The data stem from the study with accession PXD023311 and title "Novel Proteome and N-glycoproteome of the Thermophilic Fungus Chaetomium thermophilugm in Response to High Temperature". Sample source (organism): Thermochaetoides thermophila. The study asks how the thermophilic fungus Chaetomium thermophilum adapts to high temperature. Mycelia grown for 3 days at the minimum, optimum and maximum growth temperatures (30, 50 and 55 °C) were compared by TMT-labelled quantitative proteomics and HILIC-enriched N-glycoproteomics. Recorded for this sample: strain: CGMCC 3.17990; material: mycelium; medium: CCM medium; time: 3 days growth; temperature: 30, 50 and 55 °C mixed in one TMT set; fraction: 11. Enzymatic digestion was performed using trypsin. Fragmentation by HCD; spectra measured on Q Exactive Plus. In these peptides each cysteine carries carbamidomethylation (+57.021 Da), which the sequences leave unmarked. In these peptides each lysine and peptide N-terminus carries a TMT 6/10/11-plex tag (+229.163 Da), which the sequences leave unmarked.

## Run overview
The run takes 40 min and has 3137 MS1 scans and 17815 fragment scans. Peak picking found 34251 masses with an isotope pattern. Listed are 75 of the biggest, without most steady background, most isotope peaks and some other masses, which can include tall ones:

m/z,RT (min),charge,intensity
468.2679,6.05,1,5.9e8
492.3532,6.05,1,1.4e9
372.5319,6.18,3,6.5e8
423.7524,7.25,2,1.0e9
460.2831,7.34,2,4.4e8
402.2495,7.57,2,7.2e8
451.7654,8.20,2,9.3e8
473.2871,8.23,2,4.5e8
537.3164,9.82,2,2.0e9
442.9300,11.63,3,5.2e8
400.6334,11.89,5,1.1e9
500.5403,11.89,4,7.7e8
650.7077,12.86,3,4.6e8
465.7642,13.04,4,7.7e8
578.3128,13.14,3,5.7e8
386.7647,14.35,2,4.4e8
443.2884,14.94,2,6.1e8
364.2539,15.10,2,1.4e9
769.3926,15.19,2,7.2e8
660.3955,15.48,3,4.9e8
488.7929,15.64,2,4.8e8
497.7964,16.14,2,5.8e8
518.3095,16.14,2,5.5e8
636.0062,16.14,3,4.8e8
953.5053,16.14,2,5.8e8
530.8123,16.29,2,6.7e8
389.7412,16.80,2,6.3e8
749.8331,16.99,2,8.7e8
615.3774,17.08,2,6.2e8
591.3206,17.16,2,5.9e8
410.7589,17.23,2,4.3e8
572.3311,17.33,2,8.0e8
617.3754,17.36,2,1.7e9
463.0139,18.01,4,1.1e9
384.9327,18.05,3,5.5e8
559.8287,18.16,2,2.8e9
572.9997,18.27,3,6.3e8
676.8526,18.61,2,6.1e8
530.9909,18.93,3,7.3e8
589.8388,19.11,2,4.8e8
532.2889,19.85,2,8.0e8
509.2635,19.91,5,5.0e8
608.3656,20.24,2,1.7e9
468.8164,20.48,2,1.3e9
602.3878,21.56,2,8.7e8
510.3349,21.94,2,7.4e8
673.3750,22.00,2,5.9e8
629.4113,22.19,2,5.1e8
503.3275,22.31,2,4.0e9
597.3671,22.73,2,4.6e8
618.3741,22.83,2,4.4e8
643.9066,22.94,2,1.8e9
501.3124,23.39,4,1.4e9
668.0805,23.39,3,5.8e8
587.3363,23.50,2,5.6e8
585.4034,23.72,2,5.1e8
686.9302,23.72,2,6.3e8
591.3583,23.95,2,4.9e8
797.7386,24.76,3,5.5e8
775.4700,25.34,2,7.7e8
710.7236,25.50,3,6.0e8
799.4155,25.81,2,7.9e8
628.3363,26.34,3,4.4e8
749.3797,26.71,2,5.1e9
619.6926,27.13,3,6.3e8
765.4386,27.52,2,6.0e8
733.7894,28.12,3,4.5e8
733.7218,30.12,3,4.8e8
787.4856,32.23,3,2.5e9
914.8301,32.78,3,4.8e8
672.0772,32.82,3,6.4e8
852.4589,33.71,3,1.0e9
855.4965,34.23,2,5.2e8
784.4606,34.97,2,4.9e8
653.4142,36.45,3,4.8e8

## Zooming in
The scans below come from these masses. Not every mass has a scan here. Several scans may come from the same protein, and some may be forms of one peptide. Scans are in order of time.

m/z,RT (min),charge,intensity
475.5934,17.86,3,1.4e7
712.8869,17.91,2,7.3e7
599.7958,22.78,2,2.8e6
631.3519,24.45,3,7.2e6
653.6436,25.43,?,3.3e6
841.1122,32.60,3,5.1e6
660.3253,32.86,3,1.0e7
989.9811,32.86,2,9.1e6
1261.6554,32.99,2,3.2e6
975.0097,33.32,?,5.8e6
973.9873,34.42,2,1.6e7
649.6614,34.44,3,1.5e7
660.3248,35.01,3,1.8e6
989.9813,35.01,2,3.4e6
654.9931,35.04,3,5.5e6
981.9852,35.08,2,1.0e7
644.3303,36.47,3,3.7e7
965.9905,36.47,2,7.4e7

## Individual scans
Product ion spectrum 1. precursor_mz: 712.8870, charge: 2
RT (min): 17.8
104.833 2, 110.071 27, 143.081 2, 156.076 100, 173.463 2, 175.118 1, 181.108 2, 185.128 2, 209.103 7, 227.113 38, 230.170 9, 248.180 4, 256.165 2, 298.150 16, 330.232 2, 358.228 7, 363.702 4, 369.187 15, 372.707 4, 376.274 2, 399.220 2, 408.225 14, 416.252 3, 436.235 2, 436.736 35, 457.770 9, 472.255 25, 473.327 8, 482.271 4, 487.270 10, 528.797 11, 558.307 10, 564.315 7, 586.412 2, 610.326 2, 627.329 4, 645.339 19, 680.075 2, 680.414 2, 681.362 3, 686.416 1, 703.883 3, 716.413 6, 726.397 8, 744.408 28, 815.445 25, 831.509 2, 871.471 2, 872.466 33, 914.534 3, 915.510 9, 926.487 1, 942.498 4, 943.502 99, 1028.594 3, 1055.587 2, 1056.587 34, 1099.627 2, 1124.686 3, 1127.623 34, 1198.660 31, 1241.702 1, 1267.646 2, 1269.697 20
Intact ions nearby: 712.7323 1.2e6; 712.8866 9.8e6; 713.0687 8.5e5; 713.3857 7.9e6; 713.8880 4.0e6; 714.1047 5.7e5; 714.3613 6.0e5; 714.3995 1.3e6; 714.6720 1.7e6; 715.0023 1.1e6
Sequence: QEASVAGAIAAAH
P(correct): 99%
Protein: Fructose-bisphosphate aldolase (CTHT_0050360, G0SD09, Chaetomium thermophilum)
Assigned peaks:
110.071 immonium H
143.081 int. AA
156.076 y1
185.128 int. AI
209.103 y2-H2O
227.113 y2
230.170 cleaved tag
256.165 int. AIA
298.150 y3
330.232 a1
358.228 b1
369.187 y4
482.271 y5
487.270 b2
558.307 b3
610.326 y7
627.329 b4-H2O
645.339 b4
681.362 y8
703.883 prec-H2O^2
716.413 a5
726.397 b5-H2O
744.408 b5
815.445 b6
872.466 b7
915.510 a8
943.502 b8
1028.594 a9
1056.587 b9
1099.627 a10
1127.623 b10
1198.660 b11
1241.702 a12
1269.697 b12

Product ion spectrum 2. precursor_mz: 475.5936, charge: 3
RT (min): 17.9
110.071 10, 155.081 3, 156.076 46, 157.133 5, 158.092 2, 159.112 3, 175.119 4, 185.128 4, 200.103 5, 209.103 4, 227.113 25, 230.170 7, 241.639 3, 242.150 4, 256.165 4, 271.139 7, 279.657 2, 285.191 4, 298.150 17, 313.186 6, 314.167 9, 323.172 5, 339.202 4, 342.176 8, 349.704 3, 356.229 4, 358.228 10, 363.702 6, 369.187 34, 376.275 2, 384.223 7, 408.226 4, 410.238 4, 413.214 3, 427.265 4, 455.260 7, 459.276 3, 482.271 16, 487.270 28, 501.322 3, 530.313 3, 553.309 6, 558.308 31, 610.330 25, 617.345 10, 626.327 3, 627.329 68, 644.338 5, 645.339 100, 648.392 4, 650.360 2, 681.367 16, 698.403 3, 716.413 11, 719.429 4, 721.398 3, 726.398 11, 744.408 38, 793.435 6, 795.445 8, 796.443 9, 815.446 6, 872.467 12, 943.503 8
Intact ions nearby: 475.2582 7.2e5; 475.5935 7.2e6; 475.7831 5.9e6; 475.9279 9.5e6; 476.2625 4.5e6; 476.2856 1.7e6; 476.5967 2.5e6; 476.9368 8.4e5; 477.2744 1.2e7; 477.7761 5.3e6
The same neutral mass as scan 1, in a different charge state and at about the same time. Shared peaks include that scan's b8, y1, y2, y3, y4, y5, y7 and y8.
Sequence: QEASVAGAIAAAH
P(correct): 99%
Protein: Fructose-bisphosphate aldolase (CTHT_0050360, G0SD09, Chaetomium thermophilum)
Assigned peaks:
110.071 immonium H
156.076 y1
157.133 int. AI-CO
185.128 int. AI
200.103 int. AGA
209.103 y2-H2O
227.113 y2
230.170 cleaved tag
241.639 y5^2
242.150 int. GAI
256.165 int. AIA
298.150 y3
313.186 int. AGAI
358.228 b1
369.187 y4
459.276 a2
482.271 y5
487.270 b2
530.313 a3
553.309 y6
558.308 b3
610.330 y7
617.345 a4
627.329 b4-H2O
645.339 b4
681.367 y8
716.413 a5
726.398 b5-H2O
744.408 b5
815.446 b6
872.467 b7
943.503 b8

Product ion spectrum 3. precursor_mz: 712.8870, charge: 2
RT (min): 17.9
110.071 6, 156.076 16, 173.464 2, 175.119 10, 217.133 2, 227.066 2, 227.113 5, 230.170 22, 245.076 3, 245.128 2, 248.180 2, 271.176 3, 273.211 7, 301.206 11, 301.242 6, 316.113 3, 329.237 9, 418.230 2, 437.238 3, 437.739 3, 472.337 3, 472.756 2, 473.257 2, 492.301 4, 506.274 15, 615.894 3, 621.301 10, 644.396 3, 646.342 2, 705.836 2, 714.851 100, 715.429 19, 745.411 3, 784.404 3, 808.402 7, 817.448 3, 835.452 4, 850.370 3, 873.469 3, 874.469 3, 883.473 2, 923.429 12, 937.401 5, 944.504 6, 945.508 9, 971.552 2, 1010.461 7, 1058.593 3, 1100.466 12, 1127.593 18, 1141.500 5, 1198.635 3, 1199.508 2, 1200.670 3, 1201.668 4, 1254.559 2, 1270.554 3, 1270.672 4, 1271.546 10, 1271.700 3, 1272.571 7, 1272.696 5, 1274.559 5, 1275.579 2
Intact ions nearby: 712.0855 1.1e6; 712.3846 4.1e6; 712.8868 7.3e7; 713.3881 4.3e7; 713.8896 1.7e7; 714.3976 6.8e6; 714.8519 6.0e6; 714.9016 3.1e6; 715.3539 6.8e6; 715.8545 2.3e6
Sequence: QEASVAGAIAAAH
P(correct): 30%
Protein: Fructose-bisphosphate aldolase (CTHT_0050360, G0SD09, Chaetomium thermophilum), if the peptide is right
Assigned peaks:
110.071 immonium H
156.076 y1
227.113 y2
230.170 cleaved tag

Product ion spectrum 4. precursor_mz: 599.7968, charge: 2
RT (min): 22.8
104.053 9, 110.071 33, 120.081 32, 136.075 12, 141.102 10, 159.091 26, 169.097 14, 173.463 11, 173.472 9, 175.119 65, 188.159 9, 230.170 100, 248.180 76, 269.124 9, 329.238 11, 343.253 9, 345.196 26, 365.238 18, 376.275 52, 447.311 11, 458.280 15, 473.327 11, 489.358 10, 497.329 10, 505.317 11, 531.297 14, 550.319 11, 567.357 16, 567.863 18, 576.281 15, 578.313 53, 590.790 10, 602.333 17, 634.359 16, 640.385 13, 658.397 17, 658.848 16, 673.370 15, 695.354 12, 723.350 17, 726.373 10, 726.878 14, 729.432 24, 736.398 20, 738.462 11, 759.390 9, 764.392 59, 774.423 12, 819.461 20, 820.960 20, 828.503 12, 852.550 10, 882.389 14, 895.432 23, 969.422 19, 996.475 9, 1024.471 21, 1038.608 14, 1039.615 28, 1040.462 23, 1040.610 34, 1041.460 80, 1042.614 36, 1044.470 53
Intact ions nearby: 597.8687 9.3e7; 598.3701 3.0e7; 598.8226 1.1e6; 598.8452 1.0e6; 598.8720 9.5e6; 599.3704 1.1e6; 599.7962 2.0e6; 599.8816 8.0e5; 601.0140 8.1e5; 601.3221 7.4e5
Sequence: SGGFWMER
P(correct): 98%
Protein: Alpha-1,2-mannosyltransferase-like protein (CTHT_0072470, G0SFX3, Chaetomium thermophilum)
Assigned peaks:
104.053 immonium M
120.081 immonium F
159.091 immonium W
175.119 y1
230.170 cleaved tag
550.319 a4
578.313 b4
590.790 prec-H2O^2
736.398 a5
764.392 b5
882.389 y7
895.432 b6
996.475 a7
1024.471 b7

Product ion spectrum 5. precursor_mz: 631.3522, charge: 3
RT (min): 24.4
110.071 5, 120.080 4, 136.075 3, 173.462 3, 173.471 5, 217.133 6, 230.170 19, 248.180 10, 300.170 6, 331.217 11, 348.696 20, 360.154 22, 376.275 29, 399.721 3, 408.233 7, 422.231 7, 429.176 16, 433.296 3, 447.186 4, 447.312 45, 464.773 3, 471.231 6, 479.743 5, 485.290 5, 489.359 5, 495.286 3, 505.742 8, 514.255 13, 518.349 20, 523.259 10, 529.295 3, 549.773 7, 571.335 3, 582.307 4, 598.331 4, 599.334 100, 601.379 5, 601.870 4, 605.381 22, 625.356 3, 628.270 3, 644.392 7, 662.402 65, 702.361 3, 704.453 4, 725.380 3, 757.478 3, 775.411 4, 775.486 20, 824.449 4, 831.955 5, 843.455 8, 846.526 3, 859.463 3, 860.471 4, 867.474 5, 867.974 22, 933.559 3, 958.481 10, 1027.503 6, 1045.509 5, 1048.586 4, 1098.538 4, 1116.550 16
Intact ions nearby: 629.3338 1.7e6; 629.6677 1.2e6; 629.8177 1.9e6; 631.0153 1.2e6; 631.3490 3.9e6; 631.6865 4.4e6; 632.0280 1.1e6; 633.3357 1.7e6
Sequence: TPGNPFDSALGSAAK selected as M+1
P(correct): 90%
Protein: Translation initiation factor (CTHT_0065560, G0SG98, Chaetomium thermophilum)
Assigned peaks:
120.080 immonium F
230.170 cleaved tag
331.217 b1
360.154 int. PFD
376.275 y1
447.186 int. PFDS
447.312 y2
485.290 b3
518.349 y3
571.335 a4
582.307 b4-NH3
598.331 y10^2
599.334 b4
605.381 y4
628.270 int. PGNPFD
644.392 y5-H2O
662.402 y5
757.478 y6-H2O
775.486 y6
843.455 b6
846.526 y7
933.559 y8
958.481 b7
1027.503 b8-H2O
1045.509 b8
1048.586 y9
1098.538 b9-H2O
1116.550 b9

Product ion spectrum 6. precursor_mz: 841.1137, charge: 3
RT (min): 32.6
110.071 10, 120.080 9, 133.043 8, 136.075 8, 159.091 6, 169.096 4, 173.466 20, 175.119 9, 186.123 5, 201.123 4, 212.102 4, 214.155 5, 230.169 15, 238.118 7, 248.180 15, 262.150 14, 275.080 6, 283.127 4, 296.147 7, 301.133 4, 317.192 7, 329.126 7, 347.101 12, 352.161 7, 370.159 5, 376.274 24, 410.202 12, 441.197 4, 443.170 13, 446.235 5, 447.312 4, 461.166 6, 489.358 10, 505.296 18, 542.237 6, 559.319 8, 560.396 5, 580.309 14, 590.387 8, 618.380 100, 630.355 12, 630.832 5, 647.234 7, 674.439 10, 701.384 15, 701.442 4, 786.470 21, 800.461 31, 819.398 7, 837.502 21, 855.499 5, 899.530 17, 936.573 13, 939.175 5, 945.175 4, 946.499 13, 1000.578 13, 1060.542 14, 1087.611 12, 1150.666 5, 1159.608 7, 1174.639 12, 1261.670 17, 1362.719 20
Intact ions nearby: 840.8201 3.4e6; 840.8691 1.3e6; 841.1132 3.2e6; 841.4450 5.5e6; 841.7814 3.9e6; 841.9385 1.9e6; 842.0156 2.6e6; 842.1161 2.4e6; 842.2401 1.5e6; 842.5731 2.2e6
Sequence: GFAIPACNVTSSSTVVAALEAAR
P(correct): 99%
Protein: Fructose-bisphosphate aldolase (CTHT_0050360, G0SD09, Chaetomium thermophilum)
Assigned peaks:
120.080 immonium F
133.043 immonium C(cam)
169.096 int. PA
175.119 y1
201.123 int. VT
230.169 cleaved tag
275.080 int. CN
317.192 y3
329.126 int. PAC
443.170 int. PACN
446.235 y4
505.296 b3
542.237 int. PACNV
559.319 y5
590.387 a4
618.380 b4
630.355 y6
786.470 b6
800.461 y8
899.530 y9
946.499 b7
1000.578 y10
1060.542 b8
1087.611 y11
1159.608 b9
1174.639 y12
1261.670 y13
1362.719 y14

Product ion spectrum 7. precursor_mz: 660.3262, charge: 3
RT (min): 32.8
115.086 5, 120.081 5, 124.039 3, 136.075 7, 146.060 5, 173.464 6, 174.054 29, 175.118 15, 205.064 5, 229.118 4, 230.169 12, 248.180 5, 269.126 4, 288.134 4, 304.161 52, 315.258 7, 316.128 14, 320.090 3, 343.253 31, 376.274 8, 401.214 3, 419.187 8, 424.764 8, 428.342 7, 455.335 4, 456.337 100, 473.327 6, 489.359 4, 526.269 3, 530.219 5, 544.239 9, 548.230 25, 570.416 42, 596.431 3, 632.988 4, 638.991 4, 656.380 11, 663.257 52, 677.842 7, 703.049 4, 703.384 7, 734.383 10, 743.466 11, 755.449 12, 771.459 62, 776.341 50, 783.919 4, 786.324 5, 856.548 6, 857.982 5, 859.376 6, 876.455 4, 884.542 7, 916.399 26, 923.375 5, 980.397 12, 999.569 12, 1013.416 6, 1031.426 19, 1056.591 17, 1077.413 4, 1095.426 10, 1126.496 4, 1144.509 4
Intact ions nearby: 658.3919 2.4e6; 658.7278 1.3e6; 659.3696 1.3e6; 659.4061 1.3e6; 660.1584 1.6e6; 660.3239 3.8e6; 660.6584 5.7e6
Sequence: LLPW(diox)LDGM(ox)LDEDER
P(correct): 90%
Protein: Fructose-bisphosphate aldolase (CTHT_0050360, G0SD09, Chaetomium thermophilum)
Assigned peaks:
175.118 y1
205.064 int. GM(ox)
229.118 int. LD
230.169 cleaved tag
288.134 int. PW(diox)-CO
304.161 y2
315.258 a1
316.128 int. PW(diox)
320.090 int. DGM(ox)
343.253 b1
419.187 y3
428.342 a2
456.337 b2
530.219 y4-H2O
544.239 int. PW(diox)LD
548.230 y4
638.991 prec-CH4SO^3
663.257 y5
743.466 a4
771.459 b4
776.341 y6
856.548 a5
859.376 y7-CH4SO
884.542 b5
916.399 y8-CH4SO
923.375 y7
980.397 y8
999.569 b6
1031.426 y9-CH4SO
1056.591 b7
1077.413 y9-H2O
1095.426 y9
1144.509 y10-CH4SO

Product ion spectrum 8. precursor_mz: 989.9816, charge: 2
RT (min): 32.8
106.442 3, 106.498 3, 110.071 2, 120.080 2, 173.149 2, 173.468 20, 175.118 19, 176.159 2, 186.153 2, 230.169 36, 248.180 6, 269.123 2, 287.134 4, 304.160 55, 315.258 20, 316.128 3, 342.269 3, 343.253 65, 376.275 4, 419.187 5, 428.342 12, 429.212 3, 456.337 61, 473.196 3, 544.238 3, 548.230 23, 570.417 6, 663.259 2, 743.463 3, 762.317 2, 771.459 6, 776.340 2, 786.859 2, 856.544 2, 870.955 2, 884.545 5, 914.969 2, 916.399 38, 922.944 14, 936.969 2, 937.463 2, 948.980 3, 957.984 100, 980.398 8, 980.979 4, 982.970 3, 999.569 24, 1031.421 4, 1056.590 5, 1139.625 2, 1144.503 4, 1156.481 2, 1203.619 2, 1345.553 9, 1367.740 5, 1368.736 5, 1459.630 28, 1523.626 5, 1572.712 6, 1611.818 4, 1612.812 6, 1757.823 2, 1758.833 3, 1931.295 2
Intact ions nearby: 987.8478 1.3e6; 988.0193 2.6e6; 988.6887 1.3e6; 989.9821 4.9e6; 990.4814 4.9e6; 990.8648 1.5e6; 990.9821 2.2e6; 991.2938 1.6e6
The same neutral mass as scan 7, in a different charge state and at about the same time. The peaks in common include that scan's b7, y1, y2, y3, y4, y5, y6 and y8.
Sequence: LLPW(diox)LDGM(ox)LDEDER
P(correct): 90%
Protein: Fructose-bisphosphate aldolase (CTHT_0050360, G0SD09, Chaetomium thermophilum)
Assigned peaks:
175.118 y1
230.169 cleaved tag
287.134 y2-NH3
304.160 y2
315.258 a1
316.128 int. PW(diox)
343.253 b1
419.187 y3
428.342 a2
429.212 int. LPW(diox)
456.337 b2
544.238 int. PW(diox)LD
548.230 y4
663.259 y5
743.463 a4
762.317 y12^2
771.459 b4
776.340 y6
856.544 a5
884.545 b5
916.399 y8-CH4SO
957.984 prec-CH4SO^2
980.398 y8
980.979 prec-H2O^2
999.569 b6
1031.421 y9-CH4SO
1056.590 b7
1139.625 b8-CH4SO
1144.503 y10-CH4SO
1203.619 b8
1367.740 b10-CH4SO
1368.736 b10-CH4SO isotope
1459.630 y12-CH4SO
1523.626 y12
1572.712 y13-CH4SO

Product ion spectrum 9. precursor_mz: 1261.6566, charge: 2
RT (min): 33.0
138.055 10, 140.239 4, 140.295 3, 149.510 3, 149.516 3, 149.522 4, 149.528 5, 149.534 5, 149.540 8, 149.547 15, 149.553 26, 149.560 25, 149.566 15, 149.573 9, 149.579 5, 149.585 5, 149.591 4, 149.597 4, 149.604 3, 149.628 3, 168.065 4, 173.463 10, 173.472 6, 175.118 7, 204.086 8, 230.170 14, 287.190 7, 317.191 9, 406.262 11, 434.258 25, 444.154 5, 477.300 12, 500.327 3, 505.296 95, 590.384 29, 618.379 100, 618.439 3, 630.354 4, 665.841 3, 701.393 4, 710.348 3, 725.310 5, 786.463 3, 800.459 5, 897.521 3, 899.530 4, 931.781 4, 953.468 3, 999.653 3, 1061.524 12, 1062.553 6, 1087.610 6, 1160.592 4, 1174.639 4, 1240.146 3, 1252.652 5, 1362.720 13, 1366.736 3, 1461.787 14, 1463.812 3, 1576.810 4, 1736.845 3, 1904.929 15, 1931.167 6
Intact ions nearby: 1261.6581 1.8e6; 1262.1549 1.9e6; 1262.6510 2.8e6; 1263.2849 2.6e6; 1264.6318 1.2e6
Compared with scan 6, this peptide measures about 0.98 Da heavier. Recurring here: that scan's y1, y3, y6, y8, y9, y11, y12 and y14. Moved by the same mass: that scan's b8 to 1061.524, b9 to 1160.592.
Sequence: GFAIPACN(deam)VTSSSTVVAALEAAR
P(correct): 99%
Protein: Fructose-bisphosphate aldolase (CTHT_0050360, G0SD09, Chaetomium thermophilum)
Assigned peaks:
175.118 y1
230.170 cleaved tag
287.190 b1
317.191 y3
406.262 a2
434.258 b2
444.154 int. PACN(deam)
477.300 a3
505.296 b3
590.384 a4
618.379 b4
630.354 y6
701.393 y7
786.463 b6
800.459 y8
899.530 y9
1061.524 b8
1087.610 y11
1160.592 b9
1174.639 y12
1252.652 prec-H2O^2
1362.720 y14
1461.787 y15
1576.810 y16
1736.845 y17
1904.929 y19

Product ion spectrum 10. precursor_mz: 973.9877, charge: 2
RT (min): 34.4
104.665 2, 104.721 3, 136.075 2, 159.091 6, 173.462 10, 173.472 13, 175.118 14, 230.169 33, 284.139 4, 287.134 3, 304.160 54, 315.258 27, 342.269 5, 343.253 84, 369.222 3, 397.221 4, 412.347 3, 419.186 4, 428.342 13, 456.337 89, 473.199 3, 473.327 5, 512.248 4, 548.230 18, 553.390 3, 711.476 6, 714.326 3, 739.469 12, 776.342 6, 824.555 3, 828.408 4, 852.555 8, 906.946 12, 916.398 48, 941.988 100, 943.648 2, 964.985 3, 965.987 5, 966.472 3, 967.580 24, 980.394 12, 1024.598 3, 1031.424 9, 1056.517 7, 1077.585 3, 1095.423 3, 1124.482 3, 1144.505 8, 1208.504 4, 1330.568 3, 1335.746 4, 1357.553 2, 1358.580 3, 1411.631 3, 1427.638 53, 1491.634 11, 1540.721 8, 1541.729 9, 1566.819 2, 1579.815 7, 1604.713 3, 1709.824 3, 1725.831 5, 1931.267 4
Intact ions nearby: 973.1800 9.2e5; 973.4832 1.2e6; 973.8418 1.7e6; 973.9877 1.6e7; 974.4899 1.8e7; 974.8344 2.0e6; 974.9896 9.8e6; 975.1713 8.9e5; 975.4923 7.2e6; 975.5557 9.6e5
Compared with scan 8, the neutral mass is about 31.99 Da lighter. Recurring here: scan 8's b1, b2, y1, y2, y3, y4, y6 and y8. Shifted by that mass: scan 8's b4 to 739.469, b5 to 852.555, b6 to 967.580, b7 to 1024.598, y12 to 1491.634.
Sequence: LLPWLDGM(ox)LDEDER
P(correct): 99%
Protein: Fructose-bisphosphate aldolase (CTHT_0050360, G0SD09, Chaetomium thermophilum)
Assigned peaks:
159.091 immonium W
175.118 y1
230.169 cleaved tag
284.139 int. PW
287.134 y2-NH3
304.160 y2
315.258 a1
343.253 b1
397.221 int. LPW
419.186 y3
428.342 a2
456.337 b2
512.248 int. PWLD
548.230 y4
553.390 b3
711.476 a4
739.469 b4
776.342 y6
824.555 a5
852.555 b5
916.398 y8-CH4SO
941.988 prec-CH4SO^2
964.985 prec-H2O^2
967.580 b6
980.394 y8
1024.598 b7
1031.424 y9-CH4SO
1095.423 y9
1144.505 y10-CH4SO
1208.504 y10
1335.746 b10-CH4SO
1427.638 y12-CH4SO
1491.634 y12
1540.721 y13-CH4SO
1541.729 y13-CH4SO isotope
1579.815 b12-CH4SO
1604.713 y13

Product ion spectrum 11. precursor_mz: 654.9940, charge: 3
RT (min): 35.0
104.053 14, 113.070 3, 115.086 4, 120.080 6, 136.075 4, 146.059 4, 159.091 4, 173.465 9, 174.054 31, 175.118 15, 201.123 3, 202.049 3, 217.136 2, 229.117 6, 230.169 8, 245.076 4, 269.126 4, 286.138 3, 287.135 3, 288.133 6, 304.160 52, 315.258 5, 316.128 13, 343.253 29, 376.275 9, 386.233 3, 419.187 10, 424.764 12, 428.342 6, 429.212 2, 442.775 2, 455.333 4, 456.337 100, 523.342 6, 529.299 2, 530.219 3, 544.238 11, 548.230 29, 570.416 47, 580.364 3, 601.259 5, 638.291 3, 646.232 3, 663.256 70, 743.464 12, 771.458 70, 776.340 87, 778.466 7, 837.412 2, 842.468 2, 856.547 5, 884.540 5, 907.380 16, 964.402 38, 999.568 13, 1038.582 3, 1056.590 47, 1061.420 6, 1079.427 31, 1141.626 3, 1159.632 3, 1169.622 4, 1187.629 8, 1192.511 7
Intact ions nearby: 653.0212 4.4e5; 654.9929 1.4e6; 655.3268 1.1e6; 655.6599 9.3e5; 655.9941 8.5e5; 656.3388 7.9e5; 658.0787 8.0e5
Compared with scan 8, the neutral mass is about 15.99 Da lighter. The peaks in common include that scan's b6, b7, y1, y2, y3, y4, y5 and y6. Moved by the same mass: scan 8's b8 to 1187.629, y8 to 964.402.
Sequence: LLPW(diox)LDGMLDEDER
P(correct): 90%
Protein: Fructose-bisphosphate aldolase (CTHT_0050360, G0SD09, Chaetomium thermophilum)
Assigned peaks:
104.053 immonium M
159.091 immonium W
175.118 y1
201.123 int. LD-CO
229.117 int. LD
230.169 cleaved tag
245.076 int. DE
286.138 int. LDG
287.135 y2-NH3
288.133 int. PW(diox)-CO
304.160 y2
315.258 a1
316.128 int. PW(diox)
343.253 b1
419.187 y3
428.342 a2
429.212 int. LPW(diox)
456.337 b2
530.219 y4-H2O
544.238 int. PW(diox)LD
548.230 y4
601.259 int. PW(diox)LDG
646.232 y5-NH3
663.256 y5
743.464 a4
771.458 b4
776.340 y6
856.547 a5
884.540 b5
907.380 y7
964.402 y8
999.568 b6
1038.582 b7-H2O
1056.590 b7
1061.420 y9-H2O
1079.427 y9
1159.632 a8
1169.622 b8-H2O
1187.629 b8
1192.511 y10

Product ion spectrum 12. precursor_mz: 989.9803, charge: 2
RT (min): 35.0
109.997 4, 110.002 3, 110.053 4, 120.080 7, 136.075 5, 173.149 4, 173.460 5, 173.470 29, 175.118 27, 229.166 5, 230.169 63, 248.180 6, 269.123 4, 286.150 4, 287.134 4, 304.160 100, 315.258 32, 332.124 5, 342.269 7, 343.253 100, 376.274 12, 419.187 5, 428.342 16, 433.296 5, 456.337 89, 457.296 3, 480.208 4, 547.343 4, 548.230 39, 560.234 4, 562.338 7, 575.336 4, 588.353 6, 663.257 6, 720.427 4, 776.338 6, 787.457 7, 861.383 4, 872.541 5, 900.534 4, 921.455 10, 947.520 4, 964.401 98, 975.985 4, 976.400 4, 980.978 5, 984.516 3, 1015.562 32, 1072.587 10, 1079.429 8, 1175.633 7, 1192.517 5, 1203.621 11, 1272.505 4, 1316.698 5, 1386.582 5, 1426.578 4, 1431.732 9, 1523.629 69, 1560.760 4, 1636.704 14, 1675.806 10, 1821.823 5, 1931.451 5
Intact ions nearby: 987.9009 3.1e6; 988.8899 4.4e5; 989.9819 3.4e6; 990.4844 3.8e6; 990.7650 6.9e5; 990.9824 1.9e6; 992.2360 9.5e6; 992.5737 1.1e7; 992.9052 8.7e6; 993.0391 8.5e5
The same precursor as scan 8, but 2 min later. A modification may sit on another residue here, which would move the fragments between the two sites. Shared peaks include that scan's b8, y1, y2, y3, y4, y5, y6 and y12.
Sequence: LLP(ox)W(diox)LDGMLDEDER
P(correct): 90%
Protein: Fructose-bisphosphate aldolase (CTHT_0050360, G0SD09, Chaetomium thermophilum)
Assigned peaks:
175.118 y1
230.169 cleaved tag
286.150 y2-H2O
287.134 y2-NH3
304.160 y2
315.258 a1
332.124 int. P(ox)W(diox)
343.253 b1
419.187 y3
428.342 a2
456.337 b2
548.230 y4
560.234 int. P(ox)W(diox)LD
663.257 y5
776.338 y6
787.457 b4
872.541 a5
900.534 b5
964.401 y8
980.978 prec-H2O^2
1015.562 b6
1072.587 b7
1079.429 y9
1175.633 a8
1192.517 y10
1203.621 b8
1316.698 b9
1431.732 b10
1523.629 y12
1636.704 y13
1675.806 b12

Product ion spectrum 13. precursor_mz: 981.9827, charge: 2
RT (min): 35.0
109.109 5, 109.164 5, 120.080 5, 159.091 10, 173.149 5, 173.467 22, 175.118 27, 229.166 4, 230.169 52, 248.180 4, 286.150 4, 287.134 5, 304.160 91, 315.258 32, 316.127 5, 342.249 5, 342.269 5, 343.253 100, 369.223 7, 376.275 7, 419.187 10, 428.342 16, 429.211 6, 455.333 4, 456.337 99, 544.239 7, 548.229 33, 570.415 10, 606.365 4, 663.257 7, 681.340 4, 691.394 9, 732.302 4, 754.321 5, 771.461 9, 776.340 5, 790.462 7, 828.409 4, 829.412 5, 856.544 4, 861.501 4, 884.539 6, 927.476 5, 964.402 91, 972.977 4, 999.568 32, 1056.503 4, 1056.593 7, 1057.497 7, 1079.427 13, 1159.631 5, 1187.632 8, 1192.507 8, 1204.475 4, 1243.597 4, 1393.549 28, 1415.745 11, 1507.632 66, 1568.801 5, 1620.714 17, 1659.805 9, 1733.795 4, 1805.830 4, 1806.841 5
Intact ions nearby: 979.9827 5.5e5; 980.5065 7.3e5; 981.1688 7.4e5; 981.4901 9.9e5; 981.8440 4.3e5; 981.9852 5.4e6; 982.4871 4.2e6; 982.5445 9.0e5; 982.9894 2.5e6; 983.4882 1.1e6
The same neutral mass as scan 11, at another charge and at about the same time. Shared peaks include scan 11's y2, y3, y4, y5, y6, y8, y9 and y10.
Sequence: LLPW(diox)LDGMLDEDER
P(correct): 90%
Protein: Fructose-bisphosphate aldolase (CTHT_0050360, G0SD09, Chaetomium thermophilum)
Assigned peaks:
159.091 immonium W
175.118 y1
230.169 cleaved tag
286.150 y2-H2O
287.134 y2-NH3
304.160 y2
315.258 a1
316.127 int. PW(diox)
343.253 b1
419.187 y3
428.342 a2
429.211 int. LPW(diox)
456.337 b2
544.239 int. PW(diox)LD
548.229 y4
663.257 y5
732.302 int. PW(diox)LDGM
754.321 y12^2
771.461 b4
776.340 y6
856.544 a5
884.539 b5
964.402 y8
972.977 prec-H2O^2
999.568 b6
1056.593 b7
1079.427 y9
1159.631 a8
1187.632 b8
1192.507 y10
1393.549 y11-NH3
1415.745 b10
1507.632 y12
1620.714 y13
1659.805 b12

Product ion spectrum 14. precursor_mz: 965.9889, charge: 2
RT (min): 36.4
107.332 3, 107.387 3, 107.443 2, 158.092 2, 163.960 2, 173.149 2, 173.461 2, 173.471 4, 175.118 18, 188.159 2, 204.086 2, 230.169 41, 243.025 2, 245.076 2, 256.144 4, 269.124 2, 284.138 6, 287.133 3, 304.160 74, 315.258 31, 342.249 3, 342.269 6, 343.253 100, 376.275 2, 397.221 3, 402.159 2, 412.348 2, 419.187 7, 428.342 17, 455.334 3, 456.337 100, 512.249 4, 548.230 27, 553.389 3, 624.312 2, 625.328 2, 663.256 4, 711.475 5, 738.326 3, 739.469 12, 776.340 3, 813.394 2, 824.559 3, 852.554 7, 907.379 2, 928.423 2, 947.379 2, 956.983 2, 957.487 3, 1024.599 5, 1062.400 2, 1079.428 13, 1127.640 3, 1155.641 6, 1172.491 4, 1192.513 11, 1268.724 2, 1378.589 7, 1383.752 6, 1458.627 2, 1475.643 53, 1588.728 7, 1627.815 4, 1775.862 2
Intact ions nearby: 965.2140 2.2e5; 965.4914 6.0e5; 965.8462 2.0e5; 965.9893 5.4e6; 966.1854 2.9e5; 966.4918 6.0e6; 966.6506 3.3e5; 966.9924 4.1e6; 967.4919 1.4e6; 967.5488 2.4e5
Against scan 10, the neutral mass is about 16.00 Da lighter. The peaks in common include that scan's b4, b5, b7, y1, y2, y3, y4 and y6. Shifted by that mass: scan 10's y9 to 1079.428, y10 to 1192.513, y12 to 1475.643, y13 to 1588.728.
Sequence: LLPWLDGMLDEDER
P(correct): 99%
Protein: Fructose-bisphosphate aldolase (CTHT_0050360, G0SD09, Chaetomium thermophilum)
Assigned peaks:
158.092 y1-NH3
175.118 y1
230.169 cleaved tag
245.076 int. DE
256.144 int. PW-CO
284.138 int. PW
287.133 y2-NH3
304.160 y2
315.258 a1
343.253 b1
397.221 int. LPW
402.159 y3-NH3
419.187 y3
428.342 a2
456.337 b2
512.249 int. PWLD
548.230 y4
553.389 b3
663.256 y5
711.475 a4
738.326 y12^2
739.469 b4
776.340 y6
824.559 a5
852.554 b5
907.379 y7
947.379 y8-NH3
956.983 prec-H2O^2
957.487 prec-H2O^2 isotope
1024.599 b7
1062.400 y9-NH3
1079.428 y9
1127.640 a8
1155.641 b8
1192.513 y10
1268.724 b9
1378.589 y11
1383.752 b10
1458.627 y12-NH3
1475.643 y12
1588.728 y13
1627.815 b12

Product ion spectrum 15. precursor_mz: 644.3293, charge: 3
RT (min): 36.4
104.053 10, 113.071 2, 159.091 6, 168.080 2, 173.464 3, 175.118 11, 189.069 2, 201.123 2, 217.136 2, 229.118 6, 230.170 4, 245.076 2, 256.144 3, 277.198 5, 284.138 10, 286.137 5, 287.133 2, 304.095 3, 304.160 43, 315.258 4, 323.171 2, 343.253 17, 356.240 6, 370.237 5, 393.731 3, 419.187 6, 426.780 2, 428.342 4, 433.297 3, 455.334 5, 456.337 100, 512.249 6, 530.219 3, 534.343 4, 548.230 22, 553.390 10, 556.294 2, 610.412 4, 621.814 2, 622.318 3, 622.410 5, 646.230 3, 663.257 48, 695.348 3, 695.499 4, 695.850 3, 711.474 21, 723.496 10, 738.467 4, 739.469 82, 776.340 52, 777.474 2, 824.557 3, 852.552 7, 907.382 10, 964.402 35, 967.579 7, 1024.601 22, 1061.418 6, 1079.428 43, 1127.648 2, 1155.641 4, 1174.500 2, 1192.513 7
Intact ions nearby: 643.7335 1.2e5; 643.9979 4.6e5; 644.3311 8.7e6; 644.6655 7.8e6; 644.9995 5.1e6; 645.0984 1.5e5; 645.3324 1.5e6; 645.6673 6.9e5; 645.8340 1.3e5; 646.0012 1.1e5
Same neutral mass as scan 14, in a different charge state and at about the same time. The peaks in common include scan 14's y2, y3, y4, y5, y6, y7, y9 and y10.
Sequence: LLPWLDGMLDEDER
P(correct): 99%
Protein: Fructose-bisphosphate aldolase (CTHT_0050360, G0SD09, Chaetomium thermophilum)
Assigned peaks:
104.053 immonium M
159.091 immonium W
175.118 y1
189.069 int. GM
201.123 int. LD-CO
229.118 int. LD
230.170 cleaved tag
245.076 int. DE
256.144 int. PW-CO
284.138 int. PW
286.137 int. LDG
287.133 y2-NH3
304.095 int. DGM
304.160 y2
315.258 a1
343.253 b1
419.187 y3
428.342 a2
456.337 b2
512.249 int. PWLD
530.219 y4-H2O
548.230 y4
553.390 b3
646.230 y5-NH3
663.257 y5
711.474 a4
739.469 b4
776.340 y6
824.557 a5
852.552 b5
907.382 y7
964.402 y8
967.579 b6
1024.601 b7
1061.418 y9-H2O
1079.428 y9
1127.648 a8
1155.641 b8
1174.500 y10-H2O
1192.513 y10

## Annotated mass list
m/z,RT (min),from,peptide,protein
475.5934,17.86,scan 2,QEASVAGAIAAAH,Fructose-bisphosphate aldolase (G0SD09)
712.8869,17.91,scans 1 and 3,QEASVAGAIAAAH,Fructose-bisphosphate aldolase (G0SD09)
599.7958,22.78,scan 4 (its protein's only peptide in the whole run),SGGFWMER,"Alpha-1,2-mannosyltransferase-like protein (G0SFX3) (rests on one peptide)"
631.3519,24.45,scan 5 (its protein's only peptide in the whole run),TPGNPFDSALGSAAK selected as M+1,Translation initiation factor (G0SG98) (rests on one peptide)
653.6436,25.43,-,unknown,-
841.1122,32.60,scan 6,GFAIPACNVTSSSTVVAALEAAR,Fructose-bisphosphate aldolase (G0SD09)
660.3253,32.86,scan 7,LLPW(diox)LDGM(ox)LDEDER,Fructose-bisphosphate aldolase (G0SD09)
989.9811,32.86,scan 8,LLPW(diox)LDGM(ox)LDEDER,Fructose-bisphosphate aldolase (G0SD09)
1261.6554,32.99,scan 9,GFAIPACN(deam)VTSSSTVVAALEAAR,Fructose-bisphosphate aldolase (G0SD09)
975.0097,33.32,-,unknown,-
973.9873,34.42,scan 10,LLPWLDGM(ox)LDEDER,Fructose-bisphosphate aldolase (G0SD09)
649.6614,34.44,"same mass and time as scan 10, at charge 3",LLPWLDGM(ox)LDEDER,Fructose-bisphosphate aldolase (G0SD09)
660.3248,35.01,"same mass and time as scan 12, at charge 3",LLP(ox)W(diox)LDGMLDEDER,Fructose-bisphosphate aldolase (G0SD09)
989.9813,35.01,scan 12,LLP(ox)W(diox)LDGMLDEDER,Fructose-bisphosphate aldolase (G0SD09)
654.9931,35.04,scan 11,LLPW(diox)LDGMLDEDER,Fructose-bisphosphate aldolase (G0SD09)
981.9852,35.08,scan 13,LLPW(diox)LDGMLDEDER,Fructose-bisphosphate aldolase (G0SD09)
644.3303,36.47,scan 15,LLPWLDGMLDEDER,Fructose-bisphosphate aldolase (G0SD09)
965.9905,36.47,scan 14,LLPWLDGMLDEDER,Fructose-bisphosphate aldolase (G0SD09)

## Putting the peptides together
- Scans 1, 2, 6, 7, 8, 9, 10, 11, 12, 13, 14 and 15: 3 peptides of Fructose-bisphosphate aldolase (CTHT_0050360, G0SD09, Chaetomium thermophilum). These scans cover residues 30-52, 82-94 and 118-131 of its 337 residues. Scan 3 may belong here too.